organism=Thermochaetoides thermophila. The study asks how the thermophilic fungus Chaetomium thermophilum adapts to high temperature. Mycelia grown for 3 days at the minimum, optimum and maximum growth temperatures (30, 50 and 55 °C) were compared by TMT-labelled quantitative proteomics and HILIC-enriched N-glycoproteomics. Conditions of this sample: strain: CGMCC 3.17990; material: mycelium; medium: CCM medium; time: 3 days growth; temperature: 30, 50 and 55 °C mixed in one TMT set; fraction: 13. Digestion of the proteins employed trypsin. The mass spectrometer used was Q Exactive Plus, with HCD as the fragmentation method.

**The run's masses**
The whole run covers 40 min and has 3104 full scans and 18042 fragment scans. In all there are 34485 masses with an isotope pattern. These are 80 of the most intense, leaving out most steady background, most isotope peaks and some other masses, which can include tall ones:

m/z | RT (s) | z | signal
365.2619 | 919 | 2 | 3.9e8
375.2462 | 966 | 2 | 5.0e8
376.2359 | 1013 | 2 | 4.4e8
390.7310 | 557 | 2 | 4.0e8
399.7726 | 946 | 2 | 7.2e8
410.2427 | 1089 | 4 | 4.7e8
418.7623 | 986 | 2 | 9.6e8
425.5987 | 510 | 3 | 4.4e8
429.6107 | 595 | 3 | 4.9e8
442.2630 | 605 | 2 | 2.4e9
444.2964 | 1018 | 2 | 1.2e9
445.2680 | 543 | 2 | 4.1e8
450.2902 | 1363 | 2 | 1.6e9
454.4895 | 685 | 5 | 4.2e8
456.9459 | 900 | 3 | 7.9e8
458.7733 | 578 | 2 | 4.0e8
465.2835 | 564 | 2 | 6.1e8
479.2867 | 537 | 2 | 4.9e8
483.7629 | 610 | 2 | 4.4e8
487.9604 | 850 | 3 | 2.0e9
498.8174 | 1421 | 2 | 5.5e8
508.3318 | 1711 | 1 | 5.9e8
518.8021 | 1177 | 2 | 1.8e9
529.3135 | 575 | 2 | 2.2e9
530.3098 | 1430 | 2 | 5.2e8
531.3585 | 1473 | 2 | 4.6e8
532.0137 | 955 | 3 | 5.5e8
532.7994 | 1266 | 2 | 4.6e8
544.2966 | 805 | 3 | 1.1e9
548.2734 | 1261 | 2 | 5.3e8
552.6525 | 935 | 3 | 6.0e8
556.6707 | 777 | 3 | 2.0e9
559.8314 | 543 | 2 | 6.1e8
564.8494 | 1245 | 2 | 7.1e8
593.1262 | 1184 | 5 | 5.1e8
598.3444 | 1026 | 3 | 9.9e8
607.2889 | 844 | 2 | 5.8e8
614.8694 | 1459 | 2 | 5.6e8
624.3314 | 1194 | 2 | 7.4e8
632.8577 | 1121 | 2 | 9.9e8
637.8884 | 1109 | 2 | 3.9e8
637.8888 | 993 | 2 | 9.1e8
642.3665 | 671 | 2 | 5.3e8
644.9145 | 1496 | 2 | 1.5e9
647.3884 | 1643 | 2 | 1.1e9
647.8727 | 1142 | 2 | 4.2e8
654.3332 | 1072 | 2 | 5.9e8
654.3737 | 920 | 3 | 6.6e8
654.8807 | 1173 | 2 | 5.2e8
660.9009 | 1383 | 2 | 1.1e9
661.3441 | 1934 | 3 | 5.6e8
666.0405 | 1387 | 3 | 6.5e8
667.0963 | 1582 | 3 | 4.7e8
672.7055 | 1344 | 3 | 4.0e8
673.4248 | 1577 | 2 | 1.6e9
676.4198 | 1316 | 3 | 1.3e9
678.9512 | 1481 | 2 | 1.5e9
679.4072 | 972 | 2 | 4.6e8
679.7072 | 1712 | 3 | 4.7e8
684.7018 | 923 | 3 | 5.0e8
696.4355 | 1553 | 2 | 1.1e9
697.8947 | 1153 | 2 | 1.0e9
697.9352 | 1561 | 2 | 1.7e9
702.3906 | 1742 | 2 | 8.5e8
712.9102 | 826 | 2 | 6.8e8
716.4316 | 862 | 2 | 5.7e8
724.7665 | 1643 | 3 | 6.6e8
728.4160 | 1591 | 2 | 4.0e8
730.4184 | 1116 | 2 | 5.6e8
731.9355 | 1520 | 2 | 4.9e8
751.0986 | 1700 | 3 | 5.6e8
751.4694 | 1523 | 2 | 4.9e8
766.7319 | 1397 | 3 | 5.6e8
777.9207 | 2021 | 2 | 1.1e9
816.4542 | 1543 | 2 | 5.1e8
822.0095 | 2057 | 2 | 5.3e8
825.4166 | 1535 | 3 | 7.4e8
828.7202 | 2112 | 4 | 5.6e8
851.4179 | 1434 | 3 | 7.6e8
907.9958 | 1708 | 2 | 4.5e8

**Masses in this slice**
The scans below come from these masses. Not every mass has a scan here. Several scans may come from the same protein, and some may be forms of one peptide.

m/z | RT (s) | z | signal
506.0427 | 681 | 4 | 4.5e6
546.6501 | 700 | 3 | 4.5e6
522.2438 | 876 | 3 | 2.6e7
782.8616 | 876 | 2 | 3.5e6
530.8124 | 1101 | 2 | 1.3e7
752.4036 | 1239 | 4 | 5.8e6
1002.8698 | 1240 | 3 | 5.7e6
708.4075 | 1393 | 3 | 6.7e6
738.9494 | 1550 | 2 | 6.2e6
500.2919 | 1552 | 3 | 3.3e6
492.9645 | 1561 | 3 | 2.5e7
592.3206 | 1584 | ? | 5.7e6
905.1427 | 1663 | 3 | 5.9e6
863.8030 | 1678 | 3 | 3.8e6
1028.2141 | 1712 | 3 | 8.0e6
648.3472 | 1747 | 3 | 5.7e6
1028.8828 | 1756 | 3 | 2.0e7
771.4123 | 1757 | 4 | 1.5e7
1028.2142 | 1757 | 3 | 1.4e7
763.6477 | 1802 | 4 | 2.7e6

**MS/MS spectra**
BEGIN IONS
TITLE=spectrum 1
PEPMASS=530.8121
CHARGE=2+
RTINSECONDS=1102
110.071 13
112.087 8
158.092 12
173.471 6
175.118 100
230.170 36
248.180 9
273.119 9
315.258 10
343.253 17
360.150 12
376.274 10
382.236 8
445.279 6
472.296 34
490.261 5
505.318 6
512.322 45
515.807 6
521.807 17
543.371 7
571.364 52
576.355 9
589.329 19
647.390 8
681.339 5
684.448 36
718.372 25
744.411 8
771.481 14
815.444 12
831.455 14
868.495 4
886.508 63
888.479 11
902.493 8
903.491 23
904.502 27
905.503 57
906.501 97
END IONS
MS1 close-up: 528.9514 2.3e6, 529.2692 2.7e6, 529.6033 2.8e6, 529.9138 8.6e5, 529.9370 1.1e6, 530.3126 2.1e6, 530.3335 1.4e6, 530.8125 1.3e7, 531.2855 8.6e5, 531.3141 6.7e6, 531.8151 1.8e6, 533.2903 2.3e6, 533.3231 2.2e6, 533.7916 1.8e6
Interpreted peaks: 175.118 (y1 +R), 490.261 (y4 +ISD), 589.329 (y5 +V), 718.372 (y6 +E), 343.253 (b1 +[TMT6plex]-L), 472.296 (b2 +E), 571.364 (b3 +V), 684.448 (b4 +I), 771.481 (b5 +S), 886.508 (b6 +D), 158.092 (y1-NH3), 273.119 (y2-NH3), 360.150 (y3-NH3), 868.495 (b6-H2O), 315.258 (a1), 543.371 (a3), 521.807 (precursor-H2O²⁺), 112.087 (immonium R-NH3), 230.170 (intact tag)
Peptide: [TMT6plex]-LEVISDR
Conf.: 0.99
Alternatives: none
Source protein: NAD-specific glutamate dehydrogenase (CTHT_0027020, G0S6V6, Chaetomium thermophilum)

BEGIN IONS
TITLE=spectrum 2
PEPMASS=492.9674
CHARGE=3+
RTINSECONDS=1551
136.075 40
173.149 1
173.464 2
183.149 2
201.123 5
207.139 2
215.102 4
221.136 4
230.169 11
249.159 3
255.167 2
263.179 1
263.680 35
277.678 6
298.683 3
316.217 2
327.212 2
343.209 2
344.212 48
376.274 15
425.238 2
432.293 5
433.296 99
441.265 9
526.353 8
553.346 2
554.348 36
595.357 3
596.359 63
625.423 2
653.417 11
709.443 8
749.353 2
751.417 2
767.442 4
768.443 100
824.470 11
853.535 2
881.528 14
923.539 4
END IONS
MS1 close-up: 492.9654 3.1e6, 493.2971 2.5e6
Interpreted peaks: 376.274 (y1 +K[TMT6plex]), 433.296 (y2 +G), 596.359 (y3 +Y), 298.683 (y3²⁺), 709.443 (y4 +L), 824.470 (y5 +D), 923.539 (y6 +V), 344.212 (b1 +[TMT6plex]-N), 441.265 (b2 +P), 554.348 (b3 +I), 653.417 (b4 +V), 768.443 (b5 +D), 881.528 (b6 +L), 751.417 (b5-NH3), 316.217 (a1), 526.353 (a3), 625.423 (a4), 853.535 (a6), 215.102 (int VD), 425.238 (int PIVD), 136.075 (immonium Y), 230.169 (intact tag)
Peptide: [TMT6plex]-NPIVDLYGK[TMT6plex]
Conf.: 0.90
Alternatives: none
Source protein: NAD-specific glutamate dehydrogenase (CTHT_0027020, G0S6V6, Chaetomium thermophilum)

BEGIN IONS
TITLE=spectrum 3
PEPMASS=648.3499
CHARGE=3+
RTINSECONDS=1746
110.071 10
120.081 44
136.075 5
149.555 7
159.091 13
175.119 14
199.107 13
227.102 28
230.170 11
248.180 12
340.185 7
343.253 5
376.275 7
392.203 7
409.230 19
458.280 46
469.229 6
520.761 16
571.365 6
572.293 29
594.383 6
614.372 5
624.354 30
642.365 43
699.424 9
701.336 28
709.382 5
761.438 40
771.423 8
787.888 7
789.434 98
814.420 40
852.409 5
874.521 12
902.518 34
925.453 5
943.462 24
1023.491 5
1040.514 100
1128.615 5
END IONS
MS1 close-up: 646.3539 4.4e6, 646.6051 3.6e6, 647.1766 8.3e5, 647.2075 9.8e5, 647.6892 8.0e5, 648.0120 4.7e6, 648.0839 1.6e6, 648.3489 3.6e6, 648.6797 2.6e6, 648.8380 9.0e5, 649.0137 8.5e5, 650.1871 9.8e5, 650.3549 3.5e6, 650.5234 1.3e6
Interpreted peaks: 175.119 (y1 +R), 409.230 (y3 +PH), 572.293 (y4 +Y), 701.336 (y5 +E), 814.420 (y6 +I), 943.462 (y7 +E), 1040.514 (y8 +P), 520.761 (y8²⁺), 343.253 (b1 +[TMT6plex]-L), 458.280 (b2 +D), 642.365 (b4 +PS), 789.434 (b5 +F), 902.518 (b6 +L), 1128.615 (b8 +PE), 392.203 (y3-NH3), 925.453 (y7-H2O), 1023.491 (y8-NH3), 624.354 (b4-H2O), 771.423 (b5-H2O), 614.372 (a4), 761.438 (a5), 874.521 (a6), 199.107 (int PE-CO), 227.102 (int PE), 340.185 (int LPE), 469.229 (int PEIE), 110.071 (immonium H), 120.081 (immonium F), 136.075 (immonium Y), 230.170 (intact tag)
Peptide: [TMT6plex]-LDPSFLPEIEYPHR at M+1
Conf.: 0.99
Alternatives: none
Source protein: NAD-specific glutamate dehydrogenase (CTHT_0027020, G0S6V6, Chaetomium thermophilum)

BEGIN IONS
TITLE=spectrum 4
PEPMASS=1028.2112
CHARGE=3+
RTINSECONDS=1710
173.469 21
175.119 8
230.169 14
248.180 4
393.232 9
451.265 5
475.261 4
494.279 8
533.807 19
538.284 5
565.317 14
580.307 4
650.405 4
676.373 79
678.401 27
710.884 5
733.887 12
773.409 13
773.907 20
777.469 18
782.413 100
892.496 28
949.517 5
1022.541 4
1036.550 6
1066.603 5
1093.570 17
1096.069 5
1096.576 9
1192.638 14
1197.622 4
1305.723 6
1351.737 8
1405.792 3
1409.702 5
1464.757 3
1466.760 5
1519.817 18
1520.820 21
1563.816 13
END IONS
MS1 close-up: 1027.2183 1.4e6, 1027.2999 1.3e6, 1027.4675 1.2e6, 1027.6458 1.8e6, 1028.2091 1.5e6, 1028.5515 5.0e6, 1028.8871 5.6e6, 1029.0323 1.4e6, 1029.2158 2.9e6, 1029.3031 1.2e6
Interpreted peaks: 175.119 (y1 +R), 451.265 (y3 +LY), 580.307 (y4 +E), 1066.603 (y6 +K[TMT6plex]E), 533.807 (y6²⁺), 1351.737 (y9 +GID), 676.373 (y9²⁺), 1466.760 (y10 +N[Deamidated]), 733.887 (y10²⁺), 1563.816 (y11 +P), 782.413 (y11²⁺), 1096.069 (y18²⁺), 393.232 (b1 +[TMT6plex]-Y), 494.279 (b2 +T), 565.317 (b3 +A), 678.401 (b4 +I), 777.469 (b5 +V), 892.496 (b6 +D), 949.517 (b7 +G), 1036.550 (b8 +S), 1093.570 (b9 +G), 1192.638 (b10 +V), 1305.723 (b11 +L), 1519.817 (b13 +VD), 773.409 (y11-H2O²⁺), 650.405 (a4), 1022.541 (precursor-NH3³⁺), 230.169 (intact tag), 773.907 (y11-H2O²⁺ 13C), 1096.576 (y18²⁺ 13C), 1520.820 (b13 13C)
Peptide: [TMT6plex]-YTAIVDGSGVLVDPN[Deamidated]GIDK[TMT6plex]EELYR
Conf.: 0.99
Alternatives: none
Source protein: NAD-specific glutamate dehydrogenase (CTHT_0027020, G0S6V6, Chaetomium thermophilum)

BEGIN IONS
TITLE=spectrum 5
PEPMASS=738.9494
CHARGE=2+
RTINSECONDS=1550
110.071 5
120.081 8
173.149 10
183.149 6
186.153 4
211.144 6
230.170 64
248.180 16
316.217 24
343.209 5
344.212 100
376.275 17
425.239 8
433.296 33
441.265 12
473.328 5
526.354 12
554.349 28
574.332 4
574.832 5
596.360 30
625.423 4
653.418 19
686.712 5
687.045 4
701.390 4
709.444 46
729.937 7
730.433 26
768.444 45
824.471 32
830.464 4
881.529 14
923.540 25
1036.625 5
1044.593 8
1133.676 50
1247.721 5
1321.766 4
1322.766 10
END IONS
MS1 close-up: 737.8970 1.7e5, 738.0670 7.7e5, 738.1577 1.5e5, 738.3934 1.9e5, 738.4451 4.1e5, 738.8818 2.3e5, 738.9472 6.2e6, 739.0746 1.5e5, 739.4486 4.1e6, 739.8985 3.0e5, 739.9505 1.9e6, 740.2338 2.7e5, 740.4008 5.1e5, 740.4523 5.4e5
The same neutral mass as scan 2, at another charge and at about the same time. Recurring here: that scan's b5, b6, y1, y2, y3, y4, y5 and y6.
Interpreted peaks: 376.275 (y1 +K[TMT6plex]), 433.296 (y2 +G), 596.360 (y3 +Y), 709.444 (y4 +L), 824.471 (y5 +D), 923.540 (y6 +V), 1036.625 (y7 +I), 1133.676 (y8 +P), 344.212 (b1 +[TMT6plex]-N), 441.265 (b2 +P), 554.349 (b3 +I), 653.418 (b4 +V), 768.444 (b5 +D), 881.529 (b6 +L), 1044.593 (b7 +Y), 316.217 (a1), 526.354 (a3), 625.423 (a4), 729.937 (precursor-H2O²⁺), 730.433 (precursor-NH3²⁺), 183.149 (int PI-CO), 211.144 (int PI), 425.239 (int PIVD), 701.390 (int PIVDLY), 230.170 (intact tag)
Peptide: [TMT6plex]-NPIVDLYGK[TMT6plex]
Conf.: 0.90
Alternatives: none
Source protein: NAD-specific glutamate dehydrogenase (CTHT_0027020, G0S6V6, Chaetomium thermophilum)

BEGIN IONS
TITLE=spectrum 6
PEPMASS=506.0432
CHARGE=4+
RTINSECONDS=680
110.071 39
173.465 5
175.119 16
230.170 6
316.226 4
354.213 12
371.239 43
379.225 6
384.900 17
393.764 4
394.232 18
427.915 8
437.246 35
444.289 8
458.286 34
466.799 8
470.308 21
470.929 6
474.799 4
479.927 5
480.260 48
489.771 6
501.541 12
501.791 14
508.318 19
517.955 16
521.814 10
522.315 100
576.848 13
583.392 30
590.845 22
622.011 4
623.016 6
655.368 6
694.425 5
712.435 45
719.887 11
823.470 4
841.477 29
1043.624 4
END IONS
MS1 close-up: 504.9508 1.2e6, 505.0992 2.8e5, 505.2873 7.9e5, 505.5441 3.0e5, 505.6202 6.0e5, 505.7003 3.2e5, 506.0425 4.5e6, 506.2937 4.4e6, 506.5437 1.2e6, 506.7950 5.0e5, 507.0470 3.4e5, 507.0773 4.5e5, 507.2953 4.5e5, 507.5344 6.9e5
Interpreted peaks: 175.119 (y1 +R), 371.239 (y3 +PV), 470.308 (y4 +V), 583.392 (y5 +L), 712.435 (y6 +E), 841.477 (y7 +E), 489.771 (y8²⁺ +H), 393.764 (b3²⁺ +[TMT6plex]-K[TMT6plex]QA), 458.286 (b4²⁺ +E), 1043.624 (b5 +Q), 522.315 (b5²⁺), 590.845 (b6²⁺ +H), 394.232 (b6³⁺), 655.368 (b7²⁺ +E), 437.246 (b7³⁺), 719.887 (b8²⁺ +E), 480.260 (b8³⁺), 517.955 (b9³⁺ +L), 354.213 (y3-NH3), 694.425 (y6-H2O), 823.470 (y7-H2O), 501.541 (precursor-H2O⁴⁺), 501.791 (precursor-NH3⁴⁺), 110.071 (immonium H), 230.170 (intact tag)
Peptide: [TMT6plex]-K[TMT6plex]QAEQHEELVPVR
Conf.: 0.99
Alternatives: none
Source protein: Uncharacterized protein (CTHT_0023390, G0S4S8, Chaetomium thermophilum)

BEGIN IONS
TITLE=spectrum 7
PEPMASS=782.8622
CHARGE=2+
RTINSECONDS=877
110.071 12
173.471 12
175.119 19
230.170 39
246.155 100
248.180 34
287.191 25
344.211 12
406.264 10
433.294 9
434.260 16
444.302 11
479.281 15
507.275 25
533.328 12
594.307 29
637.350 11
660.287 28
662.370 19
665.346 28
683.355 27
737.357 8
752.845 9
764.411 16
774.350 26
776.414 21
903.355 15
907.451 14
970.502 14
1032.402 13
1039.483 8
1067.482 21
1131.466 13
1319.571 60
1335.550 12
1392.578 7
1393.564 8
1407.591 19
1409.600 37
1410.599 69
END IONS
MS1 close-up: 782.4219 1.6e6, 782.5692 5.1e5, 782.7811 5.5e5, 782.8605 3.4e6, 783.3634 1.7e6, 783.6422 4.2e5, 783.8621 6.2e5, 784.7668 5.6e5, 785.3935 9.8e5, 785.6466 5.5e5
Interpreted peaks: 175.119 (y1 +R), 246.155 (y2 +A), 903.355 (y7), 1032.402 (y8 +E), 1131.466 (y9 +V), 287.191 (b1 +[TMT6plex]-G), 434.260 (b2 +F), 533.328 (b3 +V), 662.370 (b4 +E), 776.414 (b5 +N), 907.451 (b6 +M), 1067.482 (b7 +C[Carbamidomethyl]), 1319.571 (b9 +HD), 660.287 (b9²⁺), 406.264 (a2), 1039.483 (a7), 774.350 (precursor-NH3²⁺), 110.071 (immonium H), 230.170 (intact tag)
Peptide: [TMT6plex]-GFVENMC[Carbamidomethyl]HDAR
Conf.: 0.99
Alternatives: none
Source protein: NAD-specific glutamate dehydrogenase (CTHT_0027020, G0S6V6, Chaetomium thermophilum)

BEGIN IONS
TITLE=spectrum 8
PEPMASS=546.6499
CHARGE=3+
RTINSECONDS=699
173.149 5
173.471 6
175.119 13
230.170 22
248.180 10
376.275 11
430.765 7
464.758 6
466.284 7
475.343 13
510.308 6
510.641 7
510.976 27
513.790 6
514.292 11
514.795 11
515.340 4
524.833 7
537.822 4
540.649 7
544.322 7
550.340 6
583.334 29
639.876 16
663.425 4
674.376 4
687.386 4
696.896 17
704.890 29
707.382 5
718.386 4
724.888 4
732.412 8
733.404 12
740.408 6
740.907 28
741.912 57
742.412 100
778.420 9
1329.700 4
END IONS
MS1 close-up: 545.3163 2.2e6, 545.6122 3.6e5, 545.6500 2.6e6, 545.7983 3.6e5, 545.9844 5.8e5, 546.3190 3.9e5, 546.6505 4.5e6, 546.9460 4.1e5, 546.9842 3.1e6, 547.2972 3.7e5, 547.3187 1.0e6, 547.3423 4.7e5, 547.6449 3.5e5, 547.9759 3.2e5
Interpreted peaks: 175.119 (y1 +R), 544.322 (y5), 707.382 (y6 +Y), 778.420 (y7 +A), 430.765 (b3²⁺ +[TMT6plex]-SK[TMT6plex]E[Carbamidomethyl]), 466.284 (b4²⁺ +A), 583.334 (b6²⁺ +YA), 639.876 (b7²⁺ +I), 696.896 (b8²⁺ +N), 732.412 (b9²⁺ +A), 540.649 (precursor-H2O³⁺), 230.170 (intact tag)
Peptide: [TMT6plex]-SK[TMT6plex]E[Carbamidomethyl]AYAINAR
Conf.: 0.75
Alternatives: none
Source protein: NAD-specific glutamate dehydrogenase (CTHT_0027020, G0S6V6, Chaetomium thermophilum), if the peptide is right

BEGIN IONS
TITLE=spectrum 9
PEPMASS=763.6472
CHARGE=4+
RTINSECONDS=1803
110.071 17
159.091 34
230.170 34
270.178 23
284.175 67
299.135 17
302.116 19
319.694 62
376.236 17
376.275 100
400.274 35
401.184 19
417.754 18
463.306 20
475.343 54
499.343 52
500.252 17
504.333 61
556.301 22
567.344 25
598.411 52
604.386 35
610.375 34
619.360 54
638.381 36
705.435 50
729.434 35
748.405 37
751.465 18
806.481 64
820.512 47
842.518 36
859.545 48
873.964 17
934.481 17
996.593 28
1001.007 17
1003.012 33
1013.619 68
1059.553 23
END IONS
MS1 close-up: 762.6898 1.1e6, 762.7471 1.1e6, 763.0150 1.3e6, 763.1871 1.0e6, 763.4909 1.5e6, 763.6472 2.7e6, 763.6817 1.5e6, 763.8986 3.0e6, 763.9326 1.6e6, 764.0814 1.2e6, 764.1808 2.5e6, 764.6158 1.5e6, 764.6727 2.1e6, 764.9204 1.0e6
Interpreted peaks: 376.275 (y1 +K[TMT6plex]), 504.333 (y2 +Q), 619.360 (y3 +N[Deamidated]), 748.405 (y4 +E), 934.481 (y5 +W), 567.344 (b3 +[TMT6plex]-LSH), 284.175 (b3²⁺), 638.381 (b4 +A), 319.694 (b4²⁺), 751.465 (b5 +I), 376.236 (b5²⁺), 1003.012 (b16²⁺), 1059.553 (b17²⁺ +L), 417.754 (b6-H2O²⁺), 110.071 (immonium H), 159.091 (immonium W), 230.170 (intact tag)
Peptide: [TMT6plex]-LSHAITSLDEQLQHSDLWEN[Deamidated]QK[TMT6plex]
Conf.: 0.90
Alternatives: none
Source protein: NAD-specific glutamate dehydrogenase (CTHT_0027020, G0S6V6, Chaetomium thermophilum)

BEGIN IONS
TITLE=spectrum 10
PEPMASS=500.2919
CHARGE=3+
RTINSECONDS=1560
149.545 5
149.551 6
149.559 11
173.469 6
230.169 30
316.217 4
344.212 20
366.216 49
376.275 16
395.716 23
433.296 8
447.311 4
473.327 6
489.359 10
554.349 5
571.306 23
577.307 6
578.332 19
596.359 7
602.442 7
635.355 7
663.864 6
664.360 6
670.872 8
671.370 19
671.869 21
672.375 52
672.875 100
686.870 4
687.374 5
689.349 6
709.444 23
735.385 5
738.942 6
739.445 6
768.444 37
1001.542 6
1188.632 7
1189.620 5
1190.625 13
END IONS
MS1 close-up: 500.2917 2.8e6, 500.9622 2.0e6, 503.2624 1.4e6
Compared with scan 5, the neutral mass is about 21.97 Da heavier. Shared peaks include scan 5's b1, b3, y1, y2, y3 and y4.
Interpreted peaks: 376.275 (y1 +K[TMT6plex]), 433.296 (y2 +G), 596.359 (y3 +Y), 709.444 (y4 +L), 578.332 (y8²⁺), 344.212 (b1 +[TMT6plex]-N), 554.349 (b3 +PI), 316.217 (a1), 230.169 (intact tag)
Peptide: [TMT6plex]-NPIVDLYGK[TMT6plex] plus a sodium ion in place of a proton (+21.982 Da), site not determined
Conf.: 0.90
Alternatives: none
Source protein: NAD-specific glutamate dehydrogenase (CTHT_0027020, G0S6V6, Chaetomium thermophilum)

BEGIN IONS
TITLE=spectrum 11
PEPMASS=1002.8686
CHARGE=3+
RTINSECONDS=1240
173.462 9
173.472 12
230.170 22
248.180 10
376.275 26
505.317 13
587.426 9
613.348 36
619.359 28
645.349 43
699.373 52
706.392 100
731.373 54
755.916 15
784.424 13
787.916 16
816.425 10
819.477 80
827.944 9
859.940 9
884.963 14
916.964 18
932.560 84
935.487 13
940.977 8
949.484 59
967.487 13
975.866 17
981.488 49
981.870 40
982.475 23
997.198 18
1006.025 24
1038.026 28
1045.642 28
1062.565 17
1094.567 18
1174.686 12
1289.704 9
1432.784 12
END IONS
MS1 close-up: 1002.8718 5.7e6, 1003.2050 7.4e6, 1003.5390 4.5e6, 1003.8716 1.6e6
Interpreted peaks: 376.275 (y1 +K[TMT6plex]), 505.317 (y2 +E), 619.359 (y3 +N), 706.392 (y4 +S), 819.477 (y5 +L), 932.560 (y6 +L), 1045.642 (y7 +I), 1432.784 (y11), 587.426 (b1 +[TMT6plex]-K[TMT6plex]), 645.349 (b8²⁺), 731.373 (b10²⁺ +GD), 787.916 (b11²⁺ +L), 816.425 (b12²⁺ +G), 859.940 (b13²⁺ +S), 916.964 (b14²⁺ +N), 981.488 (b15²⁺ +E), 1038.026 (b16²⁺ +I), 1094.567 (b17²⁺ +L), 997.198 (precursor-NH3³⁺), 230.170 (intact tag)
Peptide: [TMT6plex]-K[TMT6plex]M[Oxidation]QTGGPDGDLGSNEILLSNEK[TMT6plex]
Conf.: 0.99
Alternatives: none
Source protein: NAD-specific glutamate dehydrogenase (CTHT_0027020, G0S6V6, Chaetomium thermophilum)

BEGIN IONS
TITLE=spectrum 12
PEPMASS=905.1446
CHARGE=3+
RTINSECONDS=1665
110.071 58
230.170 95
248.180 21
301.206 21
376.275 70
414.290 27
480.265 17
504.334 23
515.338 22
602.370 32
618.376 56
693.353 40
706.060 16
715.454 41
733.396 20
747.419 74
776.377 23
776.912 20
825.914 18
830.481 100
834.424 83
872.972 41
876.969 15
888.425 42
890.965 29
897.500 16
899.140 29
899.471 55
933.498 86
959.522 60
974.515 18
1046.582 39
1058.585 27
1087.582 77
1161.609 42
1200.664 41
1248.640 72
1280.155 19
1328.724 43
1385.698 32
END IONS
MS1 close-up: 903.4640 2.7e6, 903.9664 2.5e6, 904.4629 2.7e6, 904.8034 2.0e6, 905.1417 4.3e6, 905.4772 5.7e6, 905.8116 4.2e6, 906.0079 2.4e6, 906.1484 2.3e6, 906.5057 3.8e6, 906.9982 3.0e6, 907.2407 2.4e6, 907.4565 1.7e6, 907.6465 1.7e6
Interpreted peaks: 376.275 (y1 +K[TMT6plex]), 504.334 (y2 +Q), 618.376 (y3 +N), 747.419 (y4 +E), 933.498 (y5 +W), 1046.582 (y6 +L), 1161.609 (y7 +D), 1248.640 (y8 +S), 1385.698 (y9 +H), 693.353 (y9²⁺), 301.206 (b1 +[TMT6plex]-A), 414.290 (b2 +I), 515.338 (b3 +T), 602.370 (b4 +S), 715.454 (b5 +L), 830.481 (b6 +D), 959.522 (b7 +E), 1087.582 (b8 +Q), 1200.664 (b9 +L), 1328.724 (b10 +Q), 733.396 (b11²⁺ +H), 776.912 (b12²⁺ +S), 834.424 (b13²⁺ +D), 890.965 (b14²⁺ +L), 825.914 (b13-NH3²⁺), 899.140 (precursor-H2O³⁺), 899.471 (precursor-NH3³⁺), 110.071 (immonium H), 230.170 (intact tag)
Peptide: [TMT6plex]-AITSLDEQLQHSDLWENQK[TMT6plex]
Conf.: 0.99
Alternatives: none
Source protein: NAD-specific glutamate dehydrogenase (CTHT_0027020, G0S6V6, Chaetomium thermophilum)

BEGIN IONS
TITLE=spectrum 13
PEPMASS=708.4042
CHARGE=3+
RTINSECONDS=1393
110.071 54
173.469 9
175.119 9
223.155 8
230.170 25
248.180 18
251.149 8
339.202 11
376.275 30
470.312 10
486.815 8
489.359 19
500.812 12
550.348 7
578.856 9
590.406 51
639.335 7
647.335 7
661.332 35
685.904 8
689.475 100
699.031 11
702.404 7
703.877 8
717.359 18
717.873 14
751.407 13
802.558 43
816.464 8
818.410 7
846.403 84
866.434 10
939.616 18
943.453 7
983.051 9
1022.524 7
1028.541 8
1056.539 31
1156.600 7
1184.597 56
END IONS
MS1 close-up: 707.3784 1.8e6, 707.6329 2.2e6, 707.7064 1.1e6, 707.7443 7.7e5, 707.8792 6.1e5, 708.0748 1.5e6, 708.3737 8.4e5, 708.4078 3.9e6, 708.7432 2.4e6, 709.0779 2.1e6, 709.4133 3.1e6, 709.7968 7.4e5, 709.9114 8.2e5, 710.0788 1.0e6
Interpreted peaks: 376.275 (y1 +K[TMT6plex]), 489.359 (y2 +L), 590.406 (y3 +T), 689.475 (y4 +V), 802.558 (y5 +I), 939.616 (y6 +H), 470.312 (y6²⁺), 717.359 (b4), 846.403 (b5 +E), 943.453 (b6 +P), 1056.539 (b7 +L), 1184.597 (b8 +Q), 661.332 (b9²⁺ +H), 717.873 (b10²⁺ +I), 818.410 (a5), 1028.541 (a7), 1156.600 (a8), 702.404 (precursor-H2O³⁺), 223.155 (int HI-CO), 251.149 (int HI), 339.202 (int PLQ), 110.071 (immonium H), 230.170 (intact tag)
Peptide: [TMT6plex]-EQTEEPLQHIVTLK[TMT6plex]
Conf.: 0.99
Alternatives: none
Source protein: Uncharacterized protein (CTHT_0023390, G0S4S8, Chaetomium thermophilum)

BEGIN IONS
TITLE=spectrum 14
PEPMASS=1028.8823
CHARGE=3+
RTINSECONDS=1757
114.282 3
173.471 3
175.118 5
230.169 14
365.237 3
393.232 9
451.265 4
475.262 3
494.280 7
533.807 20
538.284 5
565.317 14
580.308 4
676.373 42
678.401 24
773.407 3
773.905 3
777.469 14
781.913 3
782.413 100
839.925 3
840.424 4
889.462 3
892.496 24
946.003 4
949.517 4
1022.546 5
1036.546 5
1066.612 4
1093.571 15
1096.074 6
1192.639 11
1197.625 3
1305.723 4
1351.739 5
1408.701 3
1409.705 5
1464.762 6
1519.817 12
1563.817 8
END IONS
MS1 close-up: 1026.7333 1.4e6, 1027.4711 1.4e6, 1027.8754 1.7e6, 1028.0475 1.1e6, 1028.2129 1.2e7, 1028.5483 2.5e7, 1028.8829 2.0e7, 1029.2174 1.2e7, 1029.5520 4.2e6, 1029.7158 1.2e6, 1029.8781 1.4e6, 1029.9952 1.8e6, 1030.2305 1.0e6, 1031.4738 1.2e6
Interpreted peaks: 175.118 (y1 +R), 451.265 (y3 +LY), 580.308 (y4 +E), 1066.612 (y6 +K[TMT6plex]E), 533.807 (y6²⁺), 1351.739 (y9 +GID), 676.373 (y9²⁺), 1563.817 (y11 +PN[Deamidated]), 782.413 (y11²⁺), 839.925 (y12²⁺ +D), 889.462 (y13²⁺ +V), 946.003 (y14²⁺ +L), 1096.074 (y18²⁺), 393.232 (b1 +[TMT6plex]-Y), 494.280 (b2 +T), 565.317 (b3 +A), 678.401 (b4 +I), 777.469 (b5 +V), 892.496 (b6 +D), 949.517 (b7 +G), 1036.546 (b8 +S), 1093.571 (b9 +G), 1192.639 (b10 +V), 1305.723 (b11 +L), 1519.817 (b13 +VD), 773.407 (y11-H2O²⁺), 773.905 (y11-NH3²⁺), 365.237 (a1), 1022.546 (precursor-NH3³⁺), 230.169 (intact tag), 840.424 (y12²⁺ 13C)
Peptide: [TMT6plex]-YTAIVDGSGVLVDPN[Deamidated]GIDK[TMT6plex]EELYR at M+2
Conf.: 0.90
Alternatives: none
Source protein: NAD-specific glutamate dehydrogenase (CTHT_0027020, G0S6V6, Chaetomium thermophilum)

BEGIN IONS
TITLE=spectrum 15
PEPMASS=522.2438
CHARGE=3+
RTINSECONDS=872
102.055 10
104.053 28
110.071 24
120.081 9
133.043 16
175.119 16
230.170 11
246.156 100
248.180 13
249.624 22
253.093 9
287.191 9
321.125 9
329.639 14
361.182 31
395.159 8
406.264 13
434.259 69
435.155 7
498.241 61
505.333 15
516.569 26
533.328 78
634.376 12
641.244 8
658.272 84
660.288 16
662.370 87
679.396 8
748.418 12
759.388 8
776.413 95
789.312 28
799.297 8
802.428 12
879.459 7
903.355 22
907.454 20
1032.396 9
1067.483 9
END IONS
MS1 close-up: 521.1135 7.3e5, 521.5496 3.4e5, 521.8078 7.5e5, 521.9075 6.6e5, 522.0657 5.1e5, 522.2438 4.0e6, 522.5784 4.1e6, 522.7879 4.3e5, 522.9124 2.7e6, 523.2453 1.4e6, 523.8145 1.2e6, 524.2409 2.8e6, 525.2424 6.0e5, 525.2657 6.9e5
The same neutral mass as scan 7, in a different charge state and at about the same time. The peaks in common include that scan's b5, b6, b7, b9²⁺, y1, y2, y7 and y8.
Interpreted peaks: 175.119 (y1 +R), 246.156 (y2 +A), 361.182 (y3 +D), 498.241 (y4 +H), 249.624 (y4²⁺), 658.272 (y5 +C[Carbamidomethyl]), 329.639 (y5²⁺), 789.312 (y6 +M), 395.159 (y6²⁺), 903.355 (y7 +N), 1032.396 (y8 +E), 287.191 (b1 +[TMT6plex]-G), 434.259 (b2 +F), 533.328 (b3 +V), 662.370 (b4 +E), 776.413 (b5 +N), 907.454 (b6 +M), 1067.483 (b7 +C[Carbamidomethyl]), 660.288 (b9²⁺ +HD), 641.244 (y5-NH3), 321.125 (y5-NH3²⁺), 759.388 (b5-NH3), 406.264 (a2), 505.333 (a3), 634.376 (a4), 748.418 (a5), 879.459 (a6), 516.569 (precursor-NH3³⁺), 253.093 (int HD), 102.055 (immonium E), 104.053 (immonium M), 110.071 (immonium H), 120.081 (immonium F), 133.043 (immonium C(cam)), 230.170 (intact tag)
Peptide: [TMT6plex]-GFVENMC[Carbamidomethyl]HDAR
Conf.: 0.99
Alternatives: none
Source protein: NAD-specific glutamate dehydrogenase (CTHT_0027020, G0S6V6, Chaetomium thermophilum)

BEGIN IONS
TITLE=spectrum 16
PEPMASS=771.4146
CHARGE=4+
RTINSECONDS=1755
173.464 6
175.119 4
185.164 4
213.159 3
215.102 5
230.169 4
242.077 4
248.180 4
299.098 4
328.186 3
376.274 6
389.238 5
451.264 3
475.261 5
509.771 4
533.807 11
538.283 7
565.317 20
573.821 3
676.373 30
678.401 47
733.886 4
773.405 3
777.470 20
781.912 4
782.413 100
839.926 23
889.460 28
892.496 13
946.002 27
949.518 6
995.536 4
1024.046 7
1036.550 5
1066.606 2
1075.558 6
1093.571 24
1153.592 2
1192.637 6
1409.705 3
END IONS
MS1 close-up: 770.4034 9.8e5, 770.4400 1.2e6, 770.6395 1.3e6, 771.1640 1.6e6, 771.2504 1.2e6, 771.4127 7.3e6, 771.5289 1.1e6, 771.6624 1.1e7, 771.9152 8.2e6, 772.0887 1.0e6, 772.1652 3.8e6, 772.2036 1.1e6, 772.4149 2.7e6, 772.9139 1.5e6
The same neutral mass as scan 4, in a different charge state. Shared peaks include that scan's b10, y1, y3, y6, y6²⁺, y9²⁺, y10²⁺ and y11²⁺.
Interpreted peaks: 175.119 (y1 +R), 451.264 (y3 +LY), 1066.606 (y6 +K[TMT6plex]EE), 533.807 (y6²⁺), 676.373 (y9²⁺ +GID), 733.886 (y10²⁺ +N[Deamidated]), 782.413 (y11²⁺ +P), 839.926 (y12²⁺ +D), 889.460 (y13²⁺ +V), 946.002 (y14²⁺ +L), 995.536 (y15²⁺ +V), 1024.046 (y16²⁺ +G), 1153.592 (y19²⁺ +DGS), 565.317 (b3 +[TMT6plex]-YTA), 678.401 (b4 +I), 777.470 (b5 +V), 892.496 (b6 +D), 949.518 (b7 +G), 1036.550 (b8 +S), 1093.571 (b9 +G), 1192.637 (b10 +V), 773.405 (y11-H2O²⁺), 1075.558 (b9-H2O), 185.164 (int IV-CO), 213.159 (int IV), 215.102 (int VD), 328.186 (int IVD), 230.169 (intact tag)
Peptide: [TMT6plex]-YTAIVDGSGVLVDPN[Deamidated]GIDK[TMT6plex]EELYR
Conf.: 0.98
Alternatives: none
Source protein: NAD-specific glutamate dehydrogenase (CTHT_0027020, G0S6V6, Chaetomium thermophilum)

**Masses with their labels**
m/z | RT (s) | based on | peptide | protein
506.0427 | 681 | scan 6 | [TMT6plex]-K[TMT6plex]QAEQHEELVPVR | Uncharacterized protein (G0S4S8)
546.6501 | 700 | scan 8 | [TMT6plex]-SK[TMT6plex]E[Carbamidomethyl]AYAINAR (uncertain) | NAD-specific glutamate dehydrogenase (G0S6V6), if the peptide is right
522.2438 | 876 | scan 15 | [TMT6plex]-GFVENMC[Carbamidomethyl]HDAR | NAD-specific glutamate dehydrogenase (G0S6V6)
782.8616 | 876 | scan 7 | [TMT6plex]-GFVENMC[Carbamidomethyl]HDAR | NAD-specific glutamate dehydrogenase (G0S6V6)
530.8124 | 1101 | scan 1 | [TMT6plex]-LEVISDR | NAD-specific glutamate dehydrogenase (G0S6V6)
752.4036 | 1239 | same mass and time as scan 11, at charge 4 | [TMT6plex]-K[TMT6plex]M[Oxidation]QTGGPDGDLGSNEILLSNEK[TMT6plex] | NAD-specific glutamate dehydrogenase (G0S6V6)
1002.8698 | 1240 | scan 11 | [TMT6plex]-K[TMT6plex]M[Oxidation]QTGGPDGDLGSNEILLSNEK[TMT6plex] | NAD-specific glutamate dehydrogenase (G0S6V6)
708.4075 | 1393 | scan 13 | [TMT6plex]-EQTEEPLQHIVTLK[TMT6plex] | Uncharacterized protein (G0S4S8)
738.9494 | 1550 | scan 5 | [TMT6plex]-NPIVDLYGK[TMT6plex] | NAD-specific glutamate dehydrogenase (G0S6V6)
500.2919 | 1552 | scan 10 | [TMT6plex]-NPIVDLYGK[TMT6plex] with a sodium ion in place of a proton (+21.982 Da) (unlocalised) | NAD-specific glutamate dehydrogenase (G0S6V6)
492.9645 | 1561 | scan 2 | [TMT6plex]-NPIVDLYGK[TMT6plex] | NAD-specific glutamate dehydrogenase (G0S6V6)
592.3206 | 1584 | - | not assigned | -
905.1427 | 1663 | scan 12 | [TMT6plex]-AITSLDEQLQHSDLWENQK[TMT6plex] | NAD-specific glutamate dehydrogenase (G0S6V6)
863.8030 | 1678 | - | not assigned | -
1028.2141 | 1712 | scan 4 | [TMT6plex]-YTAIVDGSGVLVDPN[Deamidated]GIDK[TMT6plex]EELYR | NAD-specific glutamate dehydrogenase (G0S6V6)
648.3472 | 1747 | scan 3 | [TMT6plex]-LDPSFLPEIEYPHR at M+1 | NAD-specific glutamate dehydrogenase (G0S6V6)
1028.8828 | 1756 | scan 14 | [TMT6plex]-YTAIVDGSGVLVDPN[Deamidated]GIDK[TMT6plex]EELYR at M+2 | NAD-specific glutamate dehydrogenase (G0S6V6)
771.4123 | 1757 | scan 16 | [TMT6plex]-YTAIVDGSGVLVDPN[Deamidated]GIDK[TMT6plex]EELYR | NAD-specific glutamate dehydrogenase (G0S6V6)
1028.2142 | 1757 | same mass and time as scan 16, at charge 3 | [TMT6plex]-YTAIVDGSGVLVDPN[Deamidated]GIDK[TMT6plex]EELYR | NAD-specific glutamate dehydrogenase (G0S6V6)
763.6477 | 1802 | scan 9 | [TMT6plex]-LSHAITSLDEQLQHSDLWEN[Deamidated]QK[TMT6plex] | NAD-specific glutamate dehydrogenase (G0S6V6)

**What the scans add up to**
- Scans 1, 2, 3, 4, 5, 7, 9, 10, 11, 12, 14, 15 and 16: 8 peptides of NAD-specific glutamate dehydrogenase (CTHT_0027020, G0S6V6, Chaetomium thermophilum). These scans cover residues 272-278, 564-577, 684-692, 769-814, 953-963 and 1010-1031 of its 1103 residues. Scan 8 may belong here too.
- Scans 6 and 13: 2 peptides of Uncharacterized protein (CTHT_0023390, G0S4S8, Chaetomium thermophilum). These scans cover residues 172-184 and 536-549 of its 777 residues.